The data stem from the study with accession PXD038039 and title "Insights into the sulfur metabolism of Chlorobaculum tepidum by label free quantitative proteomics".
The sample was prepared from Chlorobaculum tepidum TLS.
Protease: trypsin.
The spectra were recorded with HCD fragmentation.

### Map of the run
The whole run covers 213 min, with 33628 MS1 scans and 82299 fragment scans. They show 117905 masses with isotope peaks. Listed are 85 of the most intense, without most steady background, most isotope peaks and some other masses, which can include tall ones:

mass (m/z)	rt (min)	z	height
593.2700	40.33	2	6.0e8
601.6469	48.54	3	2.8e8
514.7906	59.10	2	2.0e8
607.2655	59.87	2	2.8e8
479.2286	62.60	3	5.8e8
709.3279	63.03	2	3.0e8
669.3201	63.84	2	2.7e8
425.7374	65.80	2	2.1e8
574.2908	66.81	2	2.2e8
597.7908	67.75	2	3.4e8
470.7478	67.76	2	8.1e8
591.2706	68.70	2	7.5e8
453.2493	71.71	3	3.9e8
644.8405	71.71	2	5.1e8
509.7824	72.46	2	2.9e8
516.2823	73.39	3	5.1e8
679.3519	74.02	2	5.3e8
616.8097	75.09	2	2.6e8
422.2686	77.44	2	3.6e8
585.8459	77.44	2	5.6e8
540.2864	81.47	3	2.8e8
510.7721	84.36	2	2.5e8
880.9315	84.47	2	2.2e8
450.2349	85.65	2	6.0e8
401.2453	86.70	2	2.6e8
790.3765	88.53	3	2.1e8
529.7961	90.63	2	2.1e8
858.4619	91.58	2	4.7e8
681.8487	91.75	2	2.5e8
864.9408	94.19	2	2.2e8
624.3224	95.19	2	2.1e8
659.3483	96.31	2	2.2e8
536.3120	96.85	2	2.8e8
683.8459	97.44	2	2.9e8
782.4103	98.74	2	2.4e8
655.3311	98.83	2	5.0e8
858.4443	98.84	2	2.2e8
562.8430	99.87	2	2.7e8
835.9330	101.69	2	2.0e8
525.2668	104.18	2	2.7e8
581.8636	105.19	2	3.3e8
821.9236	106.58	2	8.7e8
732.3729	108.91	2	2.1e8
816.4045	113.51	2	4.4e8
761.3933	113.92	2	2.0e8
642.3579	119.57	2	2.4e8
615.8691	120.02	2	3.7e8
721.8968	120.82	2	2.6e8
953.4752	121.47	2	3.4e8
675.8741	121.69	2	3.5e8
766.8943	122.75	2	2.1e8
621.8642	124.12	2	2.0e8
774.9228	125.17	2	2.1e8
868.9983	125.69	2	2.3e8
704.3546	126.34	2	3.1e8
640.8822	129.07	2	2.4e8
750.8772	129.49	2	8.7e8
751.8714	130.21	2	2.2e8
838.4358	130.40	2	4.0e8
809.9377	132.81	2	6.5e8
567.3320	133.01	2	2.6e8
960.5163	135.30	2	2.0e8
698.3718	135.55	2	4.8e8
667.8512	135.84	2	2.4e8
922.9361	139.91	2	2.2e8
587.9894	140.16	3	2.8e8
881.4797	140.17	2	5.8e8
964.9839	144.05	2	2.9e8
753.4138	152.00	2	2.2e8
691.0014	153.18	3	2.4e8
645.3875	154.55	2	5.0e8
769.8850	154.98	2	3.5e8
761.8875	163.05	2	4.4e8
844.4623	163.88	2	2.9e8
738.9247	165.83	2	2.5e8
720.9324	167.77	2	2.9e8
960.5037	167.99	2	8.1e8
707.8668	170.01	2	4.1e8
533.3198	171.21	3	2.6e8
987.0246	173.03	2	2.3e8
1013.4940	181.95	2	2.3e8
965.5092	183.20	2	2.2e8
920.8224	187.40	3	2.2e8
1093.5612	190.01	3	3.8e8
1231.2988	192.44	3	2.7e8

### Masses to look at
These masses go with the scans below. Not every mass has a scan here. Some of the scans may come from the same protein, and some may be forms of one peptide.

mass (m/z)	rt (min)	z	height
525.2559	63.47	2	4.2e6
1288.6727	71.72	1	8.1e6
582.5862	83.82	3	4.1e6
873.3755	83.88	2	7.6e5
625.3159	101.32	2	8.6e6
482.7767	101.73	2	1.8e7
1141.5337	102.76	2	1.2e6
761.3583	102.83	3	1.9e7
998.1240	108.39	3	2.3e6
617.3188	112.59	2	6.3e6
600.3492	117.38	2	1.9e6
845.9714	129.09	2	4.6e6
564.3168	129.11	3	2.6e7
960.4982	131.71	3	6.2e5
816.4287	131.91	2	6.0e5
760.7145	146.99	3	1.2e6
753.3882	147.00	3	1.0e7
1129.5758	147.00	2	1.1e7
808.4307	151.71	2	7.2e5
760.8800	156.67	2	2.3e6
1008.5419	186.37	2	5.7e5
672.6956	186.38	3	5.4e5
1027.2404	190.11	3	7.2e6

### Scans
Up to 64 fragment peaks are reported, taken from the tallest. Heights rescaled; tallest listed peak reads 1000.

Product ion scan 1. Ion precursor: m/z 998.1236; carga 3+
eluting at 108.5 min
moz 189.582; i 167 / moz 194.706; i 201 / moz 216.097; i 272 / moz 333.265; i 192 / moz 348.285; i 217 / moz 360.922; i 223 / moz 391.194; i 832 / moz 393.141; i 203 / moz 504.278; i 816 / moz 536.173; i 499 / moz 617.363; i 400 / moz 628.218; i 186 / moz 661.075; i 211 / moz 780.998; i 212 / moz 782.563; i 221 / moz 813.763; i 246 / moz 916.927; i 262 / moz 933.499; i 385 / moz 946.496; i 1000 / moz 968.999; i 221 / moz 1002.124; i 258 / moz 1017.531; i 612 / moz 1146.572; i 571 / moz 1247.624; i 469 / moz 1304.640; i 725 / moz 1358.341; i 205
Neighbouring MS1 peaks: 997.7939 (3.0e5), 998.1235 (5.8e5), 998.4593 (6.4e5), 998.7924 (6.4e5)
Candidate peptides: no peptide assigned

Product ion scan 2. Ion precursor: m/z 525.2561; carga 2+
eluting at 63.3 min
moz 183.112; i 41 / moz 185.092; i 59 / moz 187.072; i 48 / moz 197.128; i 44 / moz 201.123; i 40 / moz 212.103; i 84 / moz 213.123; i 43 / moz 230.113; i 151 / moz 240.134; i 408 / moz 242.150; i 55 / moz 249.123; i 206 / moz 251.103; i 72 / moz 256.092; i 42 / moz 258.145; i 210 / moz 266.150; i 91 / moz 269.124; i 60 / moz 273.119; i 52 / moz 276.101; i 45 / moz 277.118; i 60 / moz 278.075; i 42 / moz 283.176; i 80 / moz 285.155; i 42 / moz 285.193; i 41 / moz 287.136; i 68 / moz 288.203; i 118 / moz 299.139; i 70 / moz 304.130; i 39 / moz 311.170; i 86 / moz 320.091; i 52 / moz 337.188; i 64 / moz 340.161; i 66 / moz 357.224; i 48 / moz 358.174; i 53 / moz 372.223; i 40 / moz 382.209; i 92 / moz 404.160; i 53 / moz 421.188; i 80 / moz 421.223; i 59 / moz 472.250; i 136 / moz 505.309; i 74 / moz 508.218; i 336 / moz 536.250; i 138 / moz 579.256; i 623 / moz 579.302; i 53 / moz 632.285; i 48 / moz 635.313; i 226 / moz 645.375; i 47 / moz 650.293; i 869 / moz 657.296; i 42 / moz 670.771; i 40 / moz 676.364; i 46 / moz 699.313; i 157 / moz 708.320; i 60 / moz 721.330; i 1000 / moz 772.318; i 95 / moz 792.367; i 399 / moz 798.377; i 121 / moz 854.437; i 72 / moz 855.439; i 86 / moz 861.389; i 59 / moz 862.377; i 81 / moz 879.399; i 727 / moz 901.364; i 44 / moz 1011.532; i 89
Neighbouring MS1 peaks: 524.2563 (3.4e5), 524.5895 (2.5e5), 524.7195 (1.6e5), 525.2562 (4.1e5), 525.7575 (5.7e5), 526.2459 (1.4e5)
Candidate peptides:
- GLSAAAASMDR 99%
From: Uridylate kinase (pyrH, P59003)
Assignments: y7 at 721.330 | y6 at 650.293 | y9 at 879.399 | y5 at 579.256 | b3-H2O at 240.134 | y8 at 792.367 | y4 at 508.218 | b3 at 258.145 | internal SAA at 230.113 | b5-H2O at 382.209 | b4-H2O at 311.170 | internal SAA-H2O at 212.103 | y9-NH3 at 862.377 | y3 at 421.188 | y9-H2O at 861.389 | y3-NH3 at 404.160 | y2-NH3 at 273.119 | y6-H2O at 632.285 | internal AAAA at 285.155 | internal LS-H2O at 183.112 | internal LS at 201.123

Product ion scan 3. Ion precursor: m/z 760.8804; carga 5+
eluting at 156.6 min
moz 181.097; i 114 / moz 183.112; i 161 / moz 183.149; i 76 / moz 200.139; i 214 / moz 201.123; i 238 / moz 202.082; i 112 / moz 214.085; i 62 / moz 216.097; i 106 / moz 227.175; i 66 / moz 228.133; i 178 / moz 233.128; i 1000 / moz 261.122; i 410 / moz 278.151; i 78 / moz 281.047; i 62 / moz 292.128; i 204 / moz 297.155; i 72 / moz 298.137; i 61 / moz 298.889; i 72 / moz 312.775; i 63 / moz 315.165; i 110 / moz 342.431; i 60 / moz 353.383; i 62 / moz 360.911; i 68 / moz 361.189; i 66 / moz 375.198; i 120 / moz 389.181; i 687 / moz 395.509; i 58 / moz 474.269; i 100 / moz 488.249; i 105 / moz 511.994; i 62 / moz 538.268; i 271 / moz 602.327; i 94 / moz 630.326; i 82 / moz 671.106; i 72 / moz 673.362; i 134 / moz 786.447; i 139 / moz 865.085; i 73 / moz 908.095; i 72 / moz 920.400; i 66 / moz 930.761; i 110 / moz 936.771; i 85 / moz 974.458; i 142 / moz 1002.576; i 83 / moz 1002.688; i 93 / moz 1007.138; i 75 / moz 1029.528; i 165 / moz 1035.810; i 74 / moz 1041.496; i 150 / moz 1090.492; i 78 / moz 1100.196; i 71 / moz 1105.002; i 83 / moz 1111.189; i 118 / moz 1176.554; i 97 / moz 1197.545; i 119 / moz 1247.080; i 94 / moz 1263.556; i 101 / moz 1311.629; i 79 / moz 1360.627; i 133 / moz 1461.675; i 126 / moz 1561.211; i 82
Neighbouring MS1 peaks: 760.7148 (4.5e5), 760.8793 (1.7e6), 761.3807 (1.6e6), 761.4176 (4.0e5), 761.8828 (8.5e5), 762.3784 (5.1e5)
Candidate peptides: no reliable match

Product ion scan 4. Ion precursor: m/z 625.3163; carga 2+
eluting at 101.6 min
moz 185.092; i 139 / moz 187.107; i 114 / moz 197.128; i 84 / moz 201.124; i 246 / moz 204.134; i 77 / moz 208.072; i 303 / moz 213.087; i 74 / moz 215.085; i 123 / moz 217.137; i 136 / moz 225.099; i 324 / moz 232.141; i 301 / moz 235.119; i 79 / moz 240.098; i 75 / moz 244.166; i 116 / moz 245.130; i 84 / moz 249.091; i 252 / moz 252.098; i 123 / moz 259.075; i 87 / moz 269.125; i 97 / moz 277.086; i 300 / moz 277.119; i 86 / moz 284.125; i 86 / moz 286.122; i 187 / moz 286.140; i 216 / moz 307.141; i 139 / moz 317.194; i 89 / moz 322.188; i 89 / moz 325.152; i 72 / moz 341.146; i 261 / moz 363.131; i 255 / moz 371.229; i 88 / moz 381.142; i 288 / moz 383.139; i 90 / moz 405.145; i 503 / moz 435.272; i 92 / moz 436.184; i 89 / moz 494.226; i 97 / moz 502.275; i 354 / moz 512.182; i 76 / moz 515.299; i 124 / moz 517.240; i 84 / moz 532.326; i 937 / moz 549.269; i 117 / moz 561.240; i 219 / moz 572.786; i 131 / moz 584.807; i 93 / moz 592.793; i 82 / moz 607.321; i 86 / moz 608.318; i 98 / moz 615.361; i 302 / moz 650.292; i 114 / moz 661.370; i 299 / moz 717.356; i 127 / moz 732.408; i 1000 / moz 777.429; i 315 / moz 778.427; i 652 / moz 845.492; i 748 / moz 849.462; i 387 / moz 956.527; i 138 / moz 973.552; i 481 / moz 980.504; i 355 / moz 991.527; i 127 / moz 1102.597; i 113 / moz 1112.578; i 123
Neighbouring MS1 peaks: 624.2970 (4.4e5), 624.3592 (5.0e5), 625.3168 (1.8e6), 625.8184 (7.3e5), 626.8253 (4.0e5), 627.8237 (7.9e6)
Candidate peptides:
- M[Oxidation]EQIAEPFIR 99%
From: Uridylate kinase (pyrH, P59003)
Assignments: y6 at 732.408 | y4 at 532.326 | y7 at 845.492 | b3 at 405.145 | y8 at 973.552 | b2 at 277.086 | y5 at 661.370 | b3-CH4SO at 341.146 | a2 at 249.091 | y8-NH3 at 956.527 | y4-NH3 at 515.299 | y9 at 1102.597 | y3 at 435.272 | b2-H2O at 259.075 | b2-CH4SO at 213.087

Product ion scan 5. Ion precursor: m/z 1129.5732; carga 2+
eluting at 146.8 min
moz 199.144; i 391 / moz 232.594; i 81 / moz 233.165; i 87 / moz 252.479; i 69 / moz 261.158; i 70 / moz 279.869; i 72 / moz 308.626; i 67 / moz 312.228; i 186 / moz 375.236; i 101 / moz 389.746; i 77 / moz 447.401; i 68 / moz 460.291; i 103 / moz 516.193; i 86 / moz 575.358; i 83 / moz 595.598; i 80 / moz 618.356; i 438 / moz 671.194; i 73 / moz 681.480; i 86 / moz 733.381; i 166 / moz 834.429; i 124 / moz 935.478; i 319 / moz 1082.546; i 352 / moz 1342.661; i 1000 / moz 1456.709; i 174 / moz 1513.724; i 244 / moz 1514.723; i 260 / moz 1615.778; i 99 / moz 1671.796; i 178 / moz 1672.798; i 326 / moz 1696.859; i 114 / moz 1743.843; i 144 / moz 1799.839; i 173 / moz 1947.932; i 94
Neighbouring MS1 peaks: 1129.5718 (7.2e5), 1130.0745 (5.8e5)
Candidate peptides:
- VVIFGAGTGNPYFTTDTAASLR 99%
From: Uridylate kinase (pyrH, P59003)
Assignments: y12 at 1342.661 | y6 at 618.356 | b2 at 199.144 | y10 at 1082.546 | y16 iso1 at 1672.798 | y9 at 935.478 | y14 iso1 at 1514.723 | y14 at 1513.724 | b3 at 312.228 | y16 at 1671.796 | y13 at 1456.709 | y18 at 1799.839 | y7 at 733.381 | y8 at 834.429 | y3 at 375.236 | internal IF-CO at 233.165 | internal IF at 261.158

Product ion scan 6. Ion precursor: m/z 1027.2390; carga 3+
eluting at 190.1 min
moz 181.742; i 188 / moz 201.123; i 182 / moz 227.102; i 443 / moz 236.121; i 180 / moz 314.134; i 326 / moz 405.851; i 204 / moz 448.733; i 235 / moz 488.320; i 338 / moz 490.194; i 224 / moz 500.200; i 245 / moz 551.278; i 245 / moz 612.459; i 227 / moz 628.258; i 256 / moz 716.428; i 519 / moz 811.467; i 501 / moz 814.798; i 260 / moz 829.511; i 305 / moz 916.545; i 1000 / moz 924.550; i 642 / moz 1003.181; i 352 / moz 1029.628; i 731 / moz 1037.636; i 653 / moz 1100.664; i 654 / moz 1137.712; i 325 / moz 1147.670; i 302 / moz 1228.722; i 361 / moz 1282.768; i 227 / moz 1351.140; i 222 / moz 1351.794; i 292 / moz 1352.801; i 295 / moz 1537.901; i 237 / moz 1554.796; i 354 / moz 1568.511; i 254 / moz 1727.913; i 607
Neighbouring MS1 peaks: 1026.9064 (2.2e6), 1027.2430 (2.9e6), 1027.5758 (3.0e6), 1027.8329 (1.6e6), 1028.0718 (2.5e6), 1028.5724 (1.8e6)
Candidate peptides: unknown
A peptide near this m/z would explain some peaks: KLGVDINALLVSQPESGEQALSIVETLVR, charge 3, m/z 1026.90; its peaks: y4 at 488.320 | y6 at 716.428 | b8 at 811.467 | y7 at 829.511 | y8 at 916.545 | b9 at 924.550 | y9 at 1029.628 | b10 at 1037.636 | y10 at 1100.664 | y11 at 1228.722 | b13 at 1351.794 | y16 at 1727.913

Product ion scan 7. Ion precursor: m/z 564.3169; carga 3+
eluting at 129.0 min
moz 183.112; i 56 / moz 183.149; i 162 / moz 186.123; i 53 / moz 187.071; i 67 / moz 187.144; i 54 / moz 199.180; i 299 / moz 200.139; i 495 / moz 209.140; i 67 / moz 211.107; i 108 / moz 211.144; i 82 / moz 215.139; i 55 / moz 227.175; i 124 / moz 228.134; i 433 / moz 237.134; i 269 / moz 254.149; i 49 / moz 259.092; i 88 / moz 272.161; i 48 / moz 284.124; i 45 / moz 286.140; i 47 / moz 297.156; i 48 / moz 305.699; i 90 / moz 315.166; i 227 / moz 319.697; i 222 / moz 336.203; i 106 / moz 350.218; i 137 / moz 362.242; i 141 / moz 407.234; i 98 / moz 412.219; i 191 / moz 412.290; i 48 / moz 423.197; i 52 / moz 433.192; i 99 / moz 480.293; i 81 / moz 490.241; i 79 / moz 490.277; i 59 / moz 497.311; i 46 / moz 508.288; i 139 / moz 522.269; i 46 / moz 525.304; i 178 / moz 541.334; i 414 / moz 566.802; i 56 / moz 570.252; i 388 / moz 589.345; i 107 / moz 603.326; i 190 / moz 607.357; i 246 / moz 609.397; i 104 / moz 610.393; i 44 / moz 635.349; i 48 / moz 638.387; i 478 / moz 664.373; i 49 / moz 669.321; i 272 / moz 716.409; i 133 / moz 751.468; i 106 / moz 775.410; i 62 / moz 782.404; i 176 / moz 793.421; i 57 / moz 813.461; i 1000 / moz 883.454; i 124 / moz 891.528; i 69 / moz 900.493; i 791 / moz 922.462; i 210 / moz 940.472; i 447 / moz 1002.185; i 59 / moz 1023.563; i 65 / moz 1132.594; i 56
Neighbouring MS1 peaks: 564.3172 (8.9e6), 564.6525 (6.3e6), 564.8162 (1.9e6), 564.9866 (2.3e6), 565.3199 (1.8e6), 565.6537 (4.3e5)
Candidate peptides:
- LLKGEPIGTLVHVGEE 99%
From: Uridylate kinase (pyrH, P59003)
Assignments: b6 at 638.387 | y9 at 940.472 | b5 at 541.334 | y5 at 570.252 | a2 at 199.180 | y6 at 669.321 | b6++ at 319.697 | y9-H2O at 922.462 | y7 at 782.404 | internal LVH at 350.218 | y8 at 883.454 | b2 at 227.175 | internal VHV at 336.203 | b7 at 751.468 | y4 at 433.192 | y2-H2O at 259.092 | b9-H2O at 891.528 | y11-H2O at 1132.594 | y11-H2O++ at 566.802 | internal HVGE at 423.197 | internal IGT-H2O at 254.149 | b4 at 412.290 | internal IGT at 272.161 | internal VGE at 286.140 | internal GEP at 284.124 | a6 at 610.393
Probable co-eluting peptide: NLSPLLWER, charge 2, m/z 564.31; its peaks: b2 at 228.134 | b3 at 315.166 | b4 at 412.219 | y3 at 490.241 | b5 at 525.304 | y4 at 603.326 | y5 at 716.409 | y6 at 813.461 | y7 at 900.493

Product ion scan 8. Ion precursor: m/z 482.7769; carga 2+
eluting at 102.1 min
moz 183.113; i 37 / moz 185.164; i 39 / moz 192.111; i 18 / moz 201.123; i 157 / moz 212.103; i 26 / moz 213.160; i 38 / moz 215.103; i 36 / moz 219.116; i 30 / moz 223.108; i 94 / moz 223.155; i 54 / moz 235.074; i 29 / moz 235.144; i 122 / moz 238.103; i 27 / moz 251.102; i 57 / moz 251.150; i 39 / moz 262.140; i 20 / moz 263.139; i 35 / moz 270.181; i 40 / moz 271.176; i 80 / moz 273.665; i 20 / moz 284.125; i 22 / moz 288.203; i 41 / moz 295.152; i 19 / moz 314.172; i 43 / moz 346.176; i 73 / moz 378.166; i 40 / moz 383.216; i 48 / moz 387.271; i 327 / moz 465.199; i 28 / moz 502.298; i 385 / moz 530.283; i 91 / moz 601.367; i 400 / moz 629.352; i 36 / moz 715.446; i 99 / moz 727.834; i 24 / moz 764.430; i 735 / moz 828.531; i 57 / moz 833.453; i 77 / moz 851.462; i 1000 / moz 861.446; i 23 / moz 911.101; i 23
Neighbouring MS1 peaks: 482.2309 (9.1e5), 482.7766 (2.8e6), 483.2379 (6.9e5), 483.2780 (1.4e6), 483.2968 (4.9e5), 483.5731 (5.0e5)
Candidate peptides:
- ISYVDVIR 99%
From: Uridylate kinase (pyrH, P59003)
Assignments: y7 at 851.462 | y6 at 764.430 | y5 at 601.367 | y4 at 502.298 | y3 at 387.271 | b2 at 201.123 | internal YV-CO at 235.144 | internal SY-CO at 223.108 | y2-NH3 at 271.176 | y7-H2O at 833.453 | b3-H2O at 346.176 | internal SY at 251.102 | internal VDV at 314.172 | y2 at 288.203 | internal YVD at 378.166 | internal VI-CO at 185.164 | internal VI at 213.160 | b2-H2O at 183.113 | internal VD at 215.103 | internal YV at 263.139 | internal SYVD at 465.199

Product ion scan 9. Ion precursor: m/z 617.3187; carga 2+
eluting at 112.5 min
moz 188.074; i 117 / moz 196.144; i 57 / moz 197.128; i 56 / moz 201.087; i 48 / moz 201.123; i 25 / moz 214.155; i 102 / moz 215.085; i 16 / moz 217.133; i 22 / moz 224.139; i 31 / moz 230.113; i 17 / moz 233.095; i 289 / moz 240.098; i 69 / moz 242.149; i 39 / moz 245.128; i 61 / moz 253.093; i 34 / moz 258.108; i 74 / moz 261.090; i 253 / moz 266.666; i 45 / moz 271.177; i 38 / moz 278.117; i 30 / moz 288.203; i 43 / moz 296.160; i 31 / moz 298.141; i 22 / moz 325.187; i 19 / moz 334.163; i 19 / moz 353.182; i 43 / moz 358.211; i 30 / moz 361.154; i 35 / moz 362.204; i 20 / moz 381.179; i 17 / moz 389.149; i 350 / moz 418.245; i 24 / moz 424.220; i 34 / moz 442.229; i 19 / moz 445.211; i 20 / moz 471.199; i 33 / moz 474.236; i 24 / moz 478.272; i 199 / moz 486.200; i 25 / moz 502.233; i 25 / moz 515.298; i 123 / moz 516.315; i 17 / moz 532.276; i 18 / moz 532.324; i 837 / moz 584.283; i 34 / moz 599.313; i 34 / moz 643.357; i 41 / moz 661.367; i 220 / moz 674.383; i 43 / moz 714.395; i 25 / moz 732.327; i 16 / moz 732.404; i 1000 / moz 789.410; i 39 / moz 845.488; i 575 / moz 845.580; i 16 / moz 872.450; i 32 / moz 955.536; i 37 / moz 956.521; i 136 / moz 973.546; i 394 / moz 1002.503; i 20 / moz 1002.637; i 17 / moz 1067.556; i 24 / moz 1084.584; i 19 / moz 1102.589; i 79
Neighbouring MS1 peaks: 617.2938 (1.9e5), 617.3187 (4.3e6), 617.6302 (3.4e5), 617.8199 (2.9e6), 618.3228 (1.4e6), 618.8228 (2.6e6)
Compared with scan 4, the neutral mass is about 16.00 Da lighter. Recurring here: that scan's y4, y5, y6, y7, y8 and y9. Moved by the same mass: that scan's b2 to 261.090, b3 to 389.149.
Candidate peptides:
- MEQIAEPFIR 99%
From: Uridylate kinase (pyrH, P59003)
Assignments: y6 at 732.404 | y4 at 532.324 | y7 at 845.488 | y8 at 973.546 | b3 at 389.149 | a2 at 233.095 | b2 at 261.090 | y5 at 661.367 | y8-H2O++ at 478.272 | y8-NH3 at 956.521 | y4-NH3 at 515.298 | internal QI-CO at 214.155 | y9 at 1102.589 | internal EQ at 258.108 | internal EQ-H2O at 240.098 | internal PF at 245.128 | internal AE at 201.087 | y2 at 288.203 | y5-H2O at 643.357 | internal QI at 242.149 | y2-NH3 at 271.177 | y8-H2O at 955.536 | a3 at 361.154 | internal PFI at 358.211 | b4 at 502.233 | y6-H2O at 714.395 | a4 at 474.236 | y3-NH3 at 418.245 | internal PF-CO at 217.133 | internal AEP at 298.141 | internal AEPF at 445.211 | y9-H2O at 1084.584 | internal EQIA at 442.229 | internal EQ-CO at 230.113
Probable co-eluting peptide: HDAFLTTQM[Oxidation]DGTVIER, charge 3, m/z 617.30; its peaks: b2 at 253.093 | b4 at 471.199 | y4 at 516.315 | b5 at 584.283 | y6 at 674.383 | y7 at 789.410

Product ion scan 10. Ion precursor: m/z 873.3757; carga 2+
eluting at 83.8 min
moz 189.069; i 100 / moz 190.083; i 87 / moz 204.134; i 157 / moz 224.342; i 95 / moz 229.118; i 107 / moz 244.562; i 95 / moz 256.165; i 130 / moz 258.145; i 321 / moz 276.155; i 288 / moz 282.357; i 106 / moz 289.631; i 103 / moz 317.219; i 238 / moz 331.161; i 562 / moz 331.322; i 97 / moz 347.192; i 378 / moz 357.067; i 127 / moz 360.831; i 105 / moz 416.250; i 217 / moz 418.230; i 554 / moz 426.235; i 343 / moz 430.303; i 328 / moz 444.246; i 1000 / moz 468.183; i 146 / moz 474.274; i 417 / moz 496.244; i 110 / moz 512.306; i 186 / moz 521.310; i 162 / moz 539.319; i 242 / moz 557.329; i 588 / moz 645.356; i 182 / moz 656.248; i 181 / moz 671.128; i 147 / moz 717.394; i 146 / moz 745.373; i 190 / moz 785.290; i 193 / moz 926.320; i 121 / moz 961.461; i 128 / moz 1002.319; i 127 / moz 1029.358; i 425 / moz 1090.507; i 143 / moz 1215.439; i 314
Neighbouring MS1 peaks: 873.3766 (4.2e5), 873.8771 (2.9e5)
Candidate peptides:
- GMTDGGHEEDWIAAEK 99%
From: DUF2934 domain-containing protein (CT1201, Q8KD53)
Assignments: y4 at 418.230 | b10 at 1029.358 | y3 at 347.192 | y2-H2O at 258.145 | b11 at 1215.439 | y2 at 276.155 | b8 at 785.290 | b7 at 656.248 | y6 at 717.394 | y9 at 1090.507 | internal IAA at 256.165 | y8 at 961.461 | b2 at 189.069

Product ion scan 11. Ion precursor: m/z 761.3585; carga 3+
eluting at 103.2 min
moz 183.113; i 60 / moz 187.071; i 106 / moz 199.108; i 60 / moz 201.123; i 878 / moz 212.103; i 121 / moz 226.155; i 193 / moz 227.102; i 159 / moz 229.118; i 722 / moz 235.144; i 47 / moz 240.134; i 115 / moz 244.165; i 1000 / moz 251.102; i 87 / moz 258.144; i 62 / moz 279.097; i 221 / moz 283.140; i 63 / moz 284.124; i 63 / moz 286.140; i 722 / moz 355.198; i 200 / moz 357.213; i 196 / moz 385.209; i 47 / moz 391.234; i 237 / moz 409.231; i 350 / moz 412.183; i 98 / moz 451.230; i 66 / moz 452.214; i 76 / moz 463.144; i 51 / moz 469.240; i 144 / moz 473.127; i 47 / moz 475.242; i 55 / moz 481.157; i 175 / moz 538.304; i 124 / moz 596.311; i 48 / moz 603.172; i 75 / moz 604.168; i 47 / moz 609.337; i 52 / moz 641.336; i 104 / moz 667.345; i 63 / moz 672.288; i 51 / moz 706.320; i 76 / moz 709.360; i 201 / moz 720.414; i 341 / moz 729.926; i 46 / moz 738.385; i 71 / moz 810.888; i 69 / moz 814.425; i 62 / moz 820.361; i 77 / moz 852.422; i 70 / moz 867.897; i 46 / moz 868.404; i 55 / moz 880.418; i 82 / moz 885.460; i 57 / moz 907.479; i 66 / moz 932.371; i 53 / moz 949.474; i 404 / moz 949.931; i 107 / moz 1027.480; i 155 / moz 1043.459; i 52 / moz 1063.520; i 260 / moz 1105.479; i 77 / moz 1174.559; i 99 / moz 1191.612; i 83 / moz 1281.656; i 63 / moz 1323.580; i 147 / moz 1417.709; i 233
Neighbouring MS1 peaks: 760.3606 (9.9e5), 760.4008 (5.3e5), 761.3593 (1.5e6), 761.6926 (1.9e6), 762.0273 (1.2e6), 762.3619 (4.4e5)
Candidate peptides:
- VEGVYDSDPEKNPNAEFFPK 99%
From: Uridylate kinase (pyrH, P59003)
Assignments: y2 at 244.165 | a2 at 201.123 | b2 at 229.118 | b3 at 286.140 | y8 at 949.474 | y9 at 1063.520 | y3 at 391.234 | y12 at 1417.709 | internal YD at 279.097 | y12++ at 709.360 | internal PEK at 355.198 | a4 at 357.213 | y2-H2O at 226.155 | internal YDSD at 481.157 | internal PE at 227.102 | y18++ at 1027.480 | internal PEKN at 469.240 | y4 at 538.304 | internal NP at 212.103 | internal EG at 187.071 | internal PNAE at 412.183 | internal YD-CO at 251.102 | y10 at 1191.612 | internal PNAEFF at 706.320 | y6 at 738.385 | y7 at 852.422 | y5 at 667.345 | internal PNA at 283.140 | a3 at 258.144 | internal PE-CO at 199.108 | y8++ at 475.242 | y15++ iso1 at 868.404 | y10++ at 596.311 | b4 at 385.209 | y15++ at 867.897

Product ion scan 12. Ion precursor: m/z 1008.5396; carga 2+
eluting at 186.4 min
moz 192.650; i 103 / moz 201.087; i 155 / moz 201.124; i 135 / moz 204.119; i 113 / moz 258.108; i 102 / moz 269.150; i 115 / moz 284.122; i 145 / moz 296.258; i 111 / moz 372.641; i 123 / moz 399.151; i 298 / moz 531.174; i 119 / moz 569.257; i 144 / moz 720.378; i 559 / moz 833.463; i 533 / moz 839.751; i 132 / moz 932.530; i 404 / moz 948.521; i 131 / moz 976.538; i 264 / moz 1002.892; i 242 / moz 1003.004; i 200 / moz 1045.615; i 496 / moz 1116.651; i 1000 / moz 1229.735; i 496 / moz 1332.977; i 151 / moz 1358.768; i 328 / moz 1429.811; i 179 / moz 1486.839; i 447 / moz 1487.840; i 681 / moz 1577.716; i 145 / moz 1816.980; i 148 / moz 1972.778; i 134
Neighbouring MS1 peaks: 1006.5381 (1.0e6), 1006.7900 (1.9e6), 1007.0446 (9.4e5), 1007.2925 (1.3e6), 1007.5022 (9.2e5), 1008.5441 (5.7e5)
Candidate peptides:
- EATDLGAEIALVIGGGNIFR 99%
From: Uridylate kinase (pyrH, P59003)
Assignments: y11 at 1116.651 | y15 iso1 at 1487.840 | y7 at 720.378 | y8 at 833.463 | y12 at 1229.735 | y10 at 1045.615 | y15 at 1486.839 | y9 at 932.530 | y13 at 1358.768 | b4-H2O at 399.151 | y14 at 1429.811 | b2 at 201.087 | b3-H2O at 284.122 | b6-H2O at 569.257 | internal GAE at 258.108

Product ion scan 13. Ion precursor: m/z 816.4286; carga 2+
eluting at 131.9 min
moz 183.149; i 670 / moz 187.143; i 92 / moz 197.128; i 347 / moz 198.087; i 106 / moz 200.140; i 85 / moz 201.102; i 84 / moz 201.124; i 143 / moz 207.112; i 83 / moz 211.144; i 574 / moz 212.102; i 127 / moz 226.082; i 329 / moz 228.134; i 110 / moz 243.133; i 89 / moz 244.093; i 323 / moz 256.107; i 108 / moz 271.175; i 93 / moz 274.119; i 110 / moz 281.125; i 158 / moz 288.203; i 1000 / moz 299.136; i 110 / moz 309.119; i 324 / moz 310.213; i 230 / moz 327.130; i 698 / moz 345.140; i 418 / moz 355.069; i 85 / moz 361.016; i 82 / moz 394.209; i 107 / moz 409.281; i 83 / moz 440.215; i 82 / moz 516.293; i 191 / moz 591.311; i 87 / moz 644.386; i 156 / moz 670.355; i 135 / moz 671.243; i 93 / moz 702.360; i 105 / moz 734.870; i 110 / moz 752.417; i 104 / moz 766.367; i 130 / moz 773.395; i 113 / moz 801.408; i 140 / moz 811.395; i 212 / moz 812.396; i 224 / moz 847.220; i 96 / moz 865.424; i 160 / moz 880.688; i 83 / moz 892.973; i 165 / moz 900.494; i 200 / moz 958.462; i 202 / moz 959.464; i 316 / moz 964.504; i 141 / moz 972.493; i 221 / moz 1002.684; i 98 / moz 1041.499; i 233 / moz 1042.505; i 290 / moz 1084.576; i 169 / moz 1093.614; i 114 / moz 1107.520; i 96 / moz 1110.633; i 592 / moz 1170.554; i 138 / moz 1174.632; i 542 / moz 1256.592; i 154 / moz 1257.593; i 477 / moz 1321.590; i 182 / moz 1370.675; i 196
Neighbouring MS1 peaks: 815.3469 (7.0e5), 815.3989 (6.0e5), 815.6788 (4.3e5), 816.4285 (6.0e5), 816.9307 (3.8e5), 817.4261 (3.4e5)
Candidate peptides:
- ENTLPIVVMNM[Oxidation]NIK 50%
- ENTLPIVVM[Oxidation]NMNIK 40%
From: Uridylate kinase (pyrH, P59003)
Assignments, assuming the first: b3-H2O at 327.130 | y10-CH4SO at 1110.633 | y10 at 1174.632 | b3 at 345.140 | b2-H2O at 226.082 | b2 at 244.093 | y8-CH4SO at 900.494 | y7 at 865.424 | y8 at 964.504 | y6 at 766.367 | y6-CH4SO at 702.360 | internal PIVV at 409.281 | b4-H2O at 440.215
Probable co-eluting peptide: VPLSQM[Oxidation]FGYSTDLR, charge 2, m/z 815.40; its peaks: b2 at 197.128 | y2 at 288.203 | b3 at 310.213 | y5 at 591.311 | y7 at 811.395 | y8 at 958.462

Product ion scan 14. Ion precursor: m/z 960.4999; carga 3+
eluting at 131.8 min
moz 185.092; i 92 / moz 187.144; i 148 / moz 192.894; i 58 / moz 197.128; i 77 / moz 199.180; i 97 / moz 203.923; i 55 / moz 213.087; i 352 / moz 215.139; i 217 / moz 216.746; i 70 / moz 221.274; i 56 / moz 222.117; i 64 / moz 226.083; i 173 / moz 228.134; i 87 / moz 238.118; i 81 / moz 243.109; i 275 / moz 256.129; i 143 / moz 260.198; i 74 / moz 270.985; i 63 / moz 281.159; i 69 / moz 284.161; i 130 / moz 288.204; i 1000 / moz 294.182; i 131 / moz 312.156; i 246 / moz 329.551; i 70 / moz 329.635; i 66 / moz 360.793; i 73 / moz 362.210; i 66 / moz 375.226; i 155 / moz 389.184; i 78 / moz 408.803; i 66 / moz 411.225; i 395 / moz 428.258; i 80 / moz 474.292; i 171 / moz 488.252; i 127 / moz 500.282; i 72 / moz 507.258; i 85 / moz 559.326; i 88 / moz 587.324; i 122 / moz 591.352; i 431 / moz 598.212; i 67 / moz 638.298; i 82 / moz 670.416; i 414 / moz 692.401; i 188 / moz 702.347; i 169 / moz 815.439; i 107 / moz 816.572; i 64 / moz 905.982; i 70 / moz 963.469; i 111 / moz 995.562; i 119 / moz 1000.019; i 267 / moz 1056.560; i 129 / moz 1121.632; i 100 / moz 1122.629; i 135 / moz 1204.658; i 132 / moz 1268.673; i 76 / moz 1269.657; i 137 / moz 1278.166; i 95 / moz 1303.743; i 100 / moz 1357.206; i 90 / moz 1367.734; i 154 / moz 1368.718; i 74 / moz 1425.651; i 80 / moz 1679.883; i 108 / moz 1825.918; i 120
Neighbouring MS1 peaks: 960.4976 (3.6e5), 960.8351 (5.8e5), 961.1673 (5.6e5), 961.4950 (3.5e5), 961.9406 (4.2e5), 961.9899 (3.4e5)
Candidate peptides: no reliable match

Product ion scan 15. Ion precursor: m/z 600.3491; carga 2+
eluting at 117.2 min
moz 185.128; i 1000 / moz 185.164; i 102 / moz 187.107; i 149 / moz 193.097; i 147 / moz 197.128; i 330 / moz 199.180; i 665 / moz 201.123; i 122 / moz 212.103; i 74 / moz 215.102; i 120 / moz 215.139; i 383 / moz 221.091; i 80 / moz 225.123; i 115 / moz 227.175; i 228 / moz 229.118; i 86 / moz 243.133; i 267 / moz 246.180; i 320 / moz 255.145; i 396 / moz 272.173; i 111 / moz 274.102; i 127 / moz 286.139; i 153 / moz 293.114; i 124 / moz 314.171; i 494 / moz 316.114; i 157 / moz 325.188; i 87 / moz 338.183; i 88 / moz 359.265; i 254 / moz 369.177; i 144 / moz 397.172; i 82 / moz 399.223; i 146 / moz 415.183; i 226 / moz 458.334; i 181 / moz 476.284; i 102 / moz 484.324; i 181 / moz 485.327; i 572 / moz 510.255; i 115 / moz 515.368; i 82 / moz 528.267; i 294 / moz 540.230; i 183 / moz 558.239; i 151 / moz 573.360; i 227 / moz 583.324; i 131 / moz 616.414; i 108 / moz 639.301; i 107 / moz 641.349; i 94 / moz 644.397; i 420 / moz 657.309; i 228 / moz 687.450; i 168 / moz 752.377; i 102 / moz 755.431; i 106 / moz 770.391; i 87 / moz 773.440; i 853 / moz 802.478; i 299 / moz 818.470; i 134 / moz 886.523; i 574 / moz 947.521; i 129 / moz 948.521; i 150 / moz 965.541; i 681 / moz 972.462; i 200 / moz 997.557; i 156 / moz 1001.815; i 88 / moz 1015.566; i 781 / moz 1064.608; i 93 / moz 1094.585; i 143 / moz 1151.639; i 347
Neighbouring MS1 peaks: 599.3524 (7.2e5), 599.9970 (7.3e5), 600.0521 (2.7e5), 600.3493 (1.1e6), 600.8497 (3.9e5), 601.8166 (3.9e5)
Candidate peptides:
- AIEIEADVIVK 99%
From: Uridylate kinase (pyrH, P59003)
Assignments: b2 at 185.128 | y7 at 773.440 | y9 at 1015.566 | y8 at 886.523 | b3 at 314.171 | y6 at 644.397 | y2 at 246.180 | y3 at 359.265 | y5 at 573.360 | internal EADV at 415.183 | y4 at 458.334 | internal EAD at 316.114 | y9-H2O at 997.557 | internal ADV at 286.139 | internal ADVI at 399.223 | y7-H2O at 755.431

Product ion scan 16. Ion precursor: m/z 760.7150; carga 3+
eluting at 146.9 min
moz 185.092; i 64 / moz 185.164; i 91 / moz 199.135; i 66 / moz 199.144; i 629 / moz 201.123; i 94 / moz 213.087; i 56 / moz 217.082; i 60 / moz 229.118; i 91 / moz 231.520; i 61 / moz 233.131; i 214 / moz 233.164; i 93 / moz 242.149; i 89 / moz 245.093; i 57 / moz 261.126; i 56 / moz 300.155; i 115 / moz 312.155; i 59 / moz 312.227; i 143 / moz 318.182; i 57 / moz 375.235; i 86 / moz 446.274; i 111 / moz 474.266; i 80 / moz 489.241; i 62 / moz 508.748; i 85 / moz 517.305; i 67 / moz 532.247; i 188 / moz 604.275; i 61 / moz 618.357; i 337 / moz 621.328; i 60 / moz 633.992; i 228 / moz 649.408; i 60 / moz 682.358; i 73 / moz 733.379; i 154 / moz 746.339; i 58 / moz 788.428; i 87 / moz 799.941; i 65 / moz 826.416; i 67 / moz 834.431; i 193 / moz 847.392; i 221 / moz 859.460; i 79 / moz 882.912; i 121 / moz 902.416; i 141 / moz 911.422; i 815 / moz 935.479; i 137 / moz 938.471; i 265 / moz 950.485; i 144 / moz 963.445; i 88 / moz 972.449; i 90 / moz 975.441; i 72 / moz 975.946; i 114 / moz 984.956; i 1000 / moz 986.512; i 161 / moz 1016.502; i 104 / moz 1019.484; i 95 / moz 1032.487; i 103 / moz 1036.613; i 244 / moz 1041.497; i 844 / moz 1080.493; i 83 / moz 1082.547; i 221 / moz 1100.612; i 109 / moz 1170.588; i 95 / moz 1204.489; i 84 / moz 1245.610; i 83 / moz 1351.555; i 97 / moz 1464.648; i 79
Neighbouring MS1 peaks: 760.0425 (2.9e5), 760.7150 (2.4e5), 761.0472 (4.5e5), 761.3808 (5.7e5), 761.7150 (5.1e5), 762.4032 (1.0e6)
Candidate peptides: no reliable match

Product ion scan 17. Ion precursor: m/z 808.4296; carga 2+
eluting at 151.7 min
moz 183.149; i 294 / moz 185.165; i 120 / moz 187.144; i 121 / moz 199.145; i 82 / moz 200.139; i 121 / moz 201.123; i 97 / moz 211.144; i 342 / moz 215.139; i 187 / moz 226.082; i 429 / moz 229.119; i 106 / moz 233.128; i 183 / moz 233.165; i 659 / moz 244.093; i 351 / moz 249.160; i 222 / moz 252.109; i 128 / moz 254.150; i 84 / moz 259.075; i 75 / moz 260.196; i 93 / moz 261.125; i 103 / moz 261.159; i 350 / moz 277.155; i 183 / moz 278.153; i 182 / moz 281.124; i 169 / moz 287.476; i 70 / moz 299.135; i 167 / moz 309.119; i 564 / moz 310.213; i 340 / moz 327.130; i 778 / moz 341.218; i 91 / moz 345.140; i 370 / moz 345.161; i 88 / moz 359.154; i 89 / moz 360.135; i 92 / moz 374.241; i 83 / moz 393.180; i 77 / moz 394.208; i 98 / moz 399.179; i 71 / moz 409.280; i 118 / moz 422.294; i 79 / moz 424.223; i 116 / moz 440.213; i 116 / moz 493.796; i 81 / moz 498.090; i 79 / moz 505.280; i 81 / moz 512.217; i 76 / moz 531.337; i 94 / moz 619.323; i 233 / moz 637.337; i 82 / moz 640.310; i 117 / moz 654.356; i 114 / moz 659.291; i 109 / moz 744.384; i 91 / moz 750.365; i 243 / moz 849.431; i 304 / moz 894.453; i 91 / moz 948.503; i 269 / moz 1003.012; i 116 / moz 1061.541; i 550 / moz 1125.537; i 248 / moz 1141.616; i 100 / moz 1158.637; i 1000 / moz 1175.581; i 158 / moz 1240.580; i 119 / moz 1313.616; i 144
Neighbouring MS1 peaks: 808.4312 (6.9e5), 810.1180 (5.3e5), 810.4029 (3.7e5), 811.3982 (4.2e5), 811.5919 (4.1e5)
Candidate peptides:
- ENTLPIVVMNMNIK 99%
From: Uridylate kinase (pyrH, P59003)
Assignments: y10 at 1158.637 | b3-H2O at 327.130 | b2-H2O at 226.082 | b3 at 345.140 | b2 at 244.093 | internal PIV at 310.213 | y7 at 849.431 | y8 at 948.503 | y6 at 750.365 | y5 at 619.323 | internal PIVV at 409.280 | b4-H2O at 440.213 | y10-NH3 at 1141.616 | y2 at 260.196 | internal NMN at 360.135 | internal VMN at 345.161 | y3 at 374.241 | y4 at 505.280

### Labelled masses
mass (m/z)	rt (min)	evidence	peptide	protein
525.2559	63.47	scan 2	GLSAAAASMDR	pyrH
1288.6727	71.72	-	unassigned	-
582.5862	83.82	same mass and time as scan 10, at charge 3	GMTDGGHEEDWIAAEK	DUF2934 domain-containing protein (Q8KD53)
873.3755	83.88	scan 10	GMTDGGHEEDWIAAEK	DUF2934 domain-containing protein (Q8KD53)
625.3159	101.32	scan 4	M[Oxidation]EQIAEPFIR	pyrH
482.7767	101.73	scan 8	ISYVDVIR	pyrH
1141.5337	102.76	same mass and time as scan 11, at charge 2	VEGVYDSDPEKNPNAEFFPK	pyrH
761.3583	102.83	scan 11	VEGVYDSDPEKNPNAEFFPK	pyrH
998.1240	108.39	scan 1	unassigned	-
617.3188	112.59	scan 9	MEQIAEPFIR	pyrH
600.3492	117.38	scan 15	AIEIEADVIVK	pyrH
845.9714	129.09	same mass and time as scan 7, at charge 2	LLKGEPIGTLVHVGEE	pyrH
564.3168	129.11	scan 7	LLKGEPIGTLVHVGEE	pyrH
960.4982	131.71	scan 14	unassigned	-
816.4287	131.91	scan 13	ENTLPIVVMNM[Oxidation]NIK (site uncertain)	pyrH
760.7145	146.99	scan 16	unassigned	-
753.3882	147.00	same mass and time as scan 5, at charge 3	VVIFGAGTGNPYFTTDTAASLR	pyrH
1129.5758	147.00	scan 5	VVIFGAGTGNPYFTTDTAASLR	pyrH
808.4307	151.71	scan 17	ENTLPIVVMNMNIK	pyrH
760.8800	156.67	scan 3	unassigned	-
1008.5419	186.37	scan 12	EATDLGAEIALVIGGGNIFR	pyrH
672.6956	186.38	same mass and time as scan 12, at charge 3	EATDLGAEIALVIGGGNIFR	pyrH
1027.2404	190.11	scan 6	unassigned	-

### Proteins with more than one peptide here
- Scans 2, 4, 5, 7, 8, 9, 11, 12, 13, 15 and 17: 9 peptides of Uridylate kinase (pyrH, P59003). These scans cover residues 38-68, 105-114, 126-158, 162-189, 205-218 and 224-239 of its 239 residues.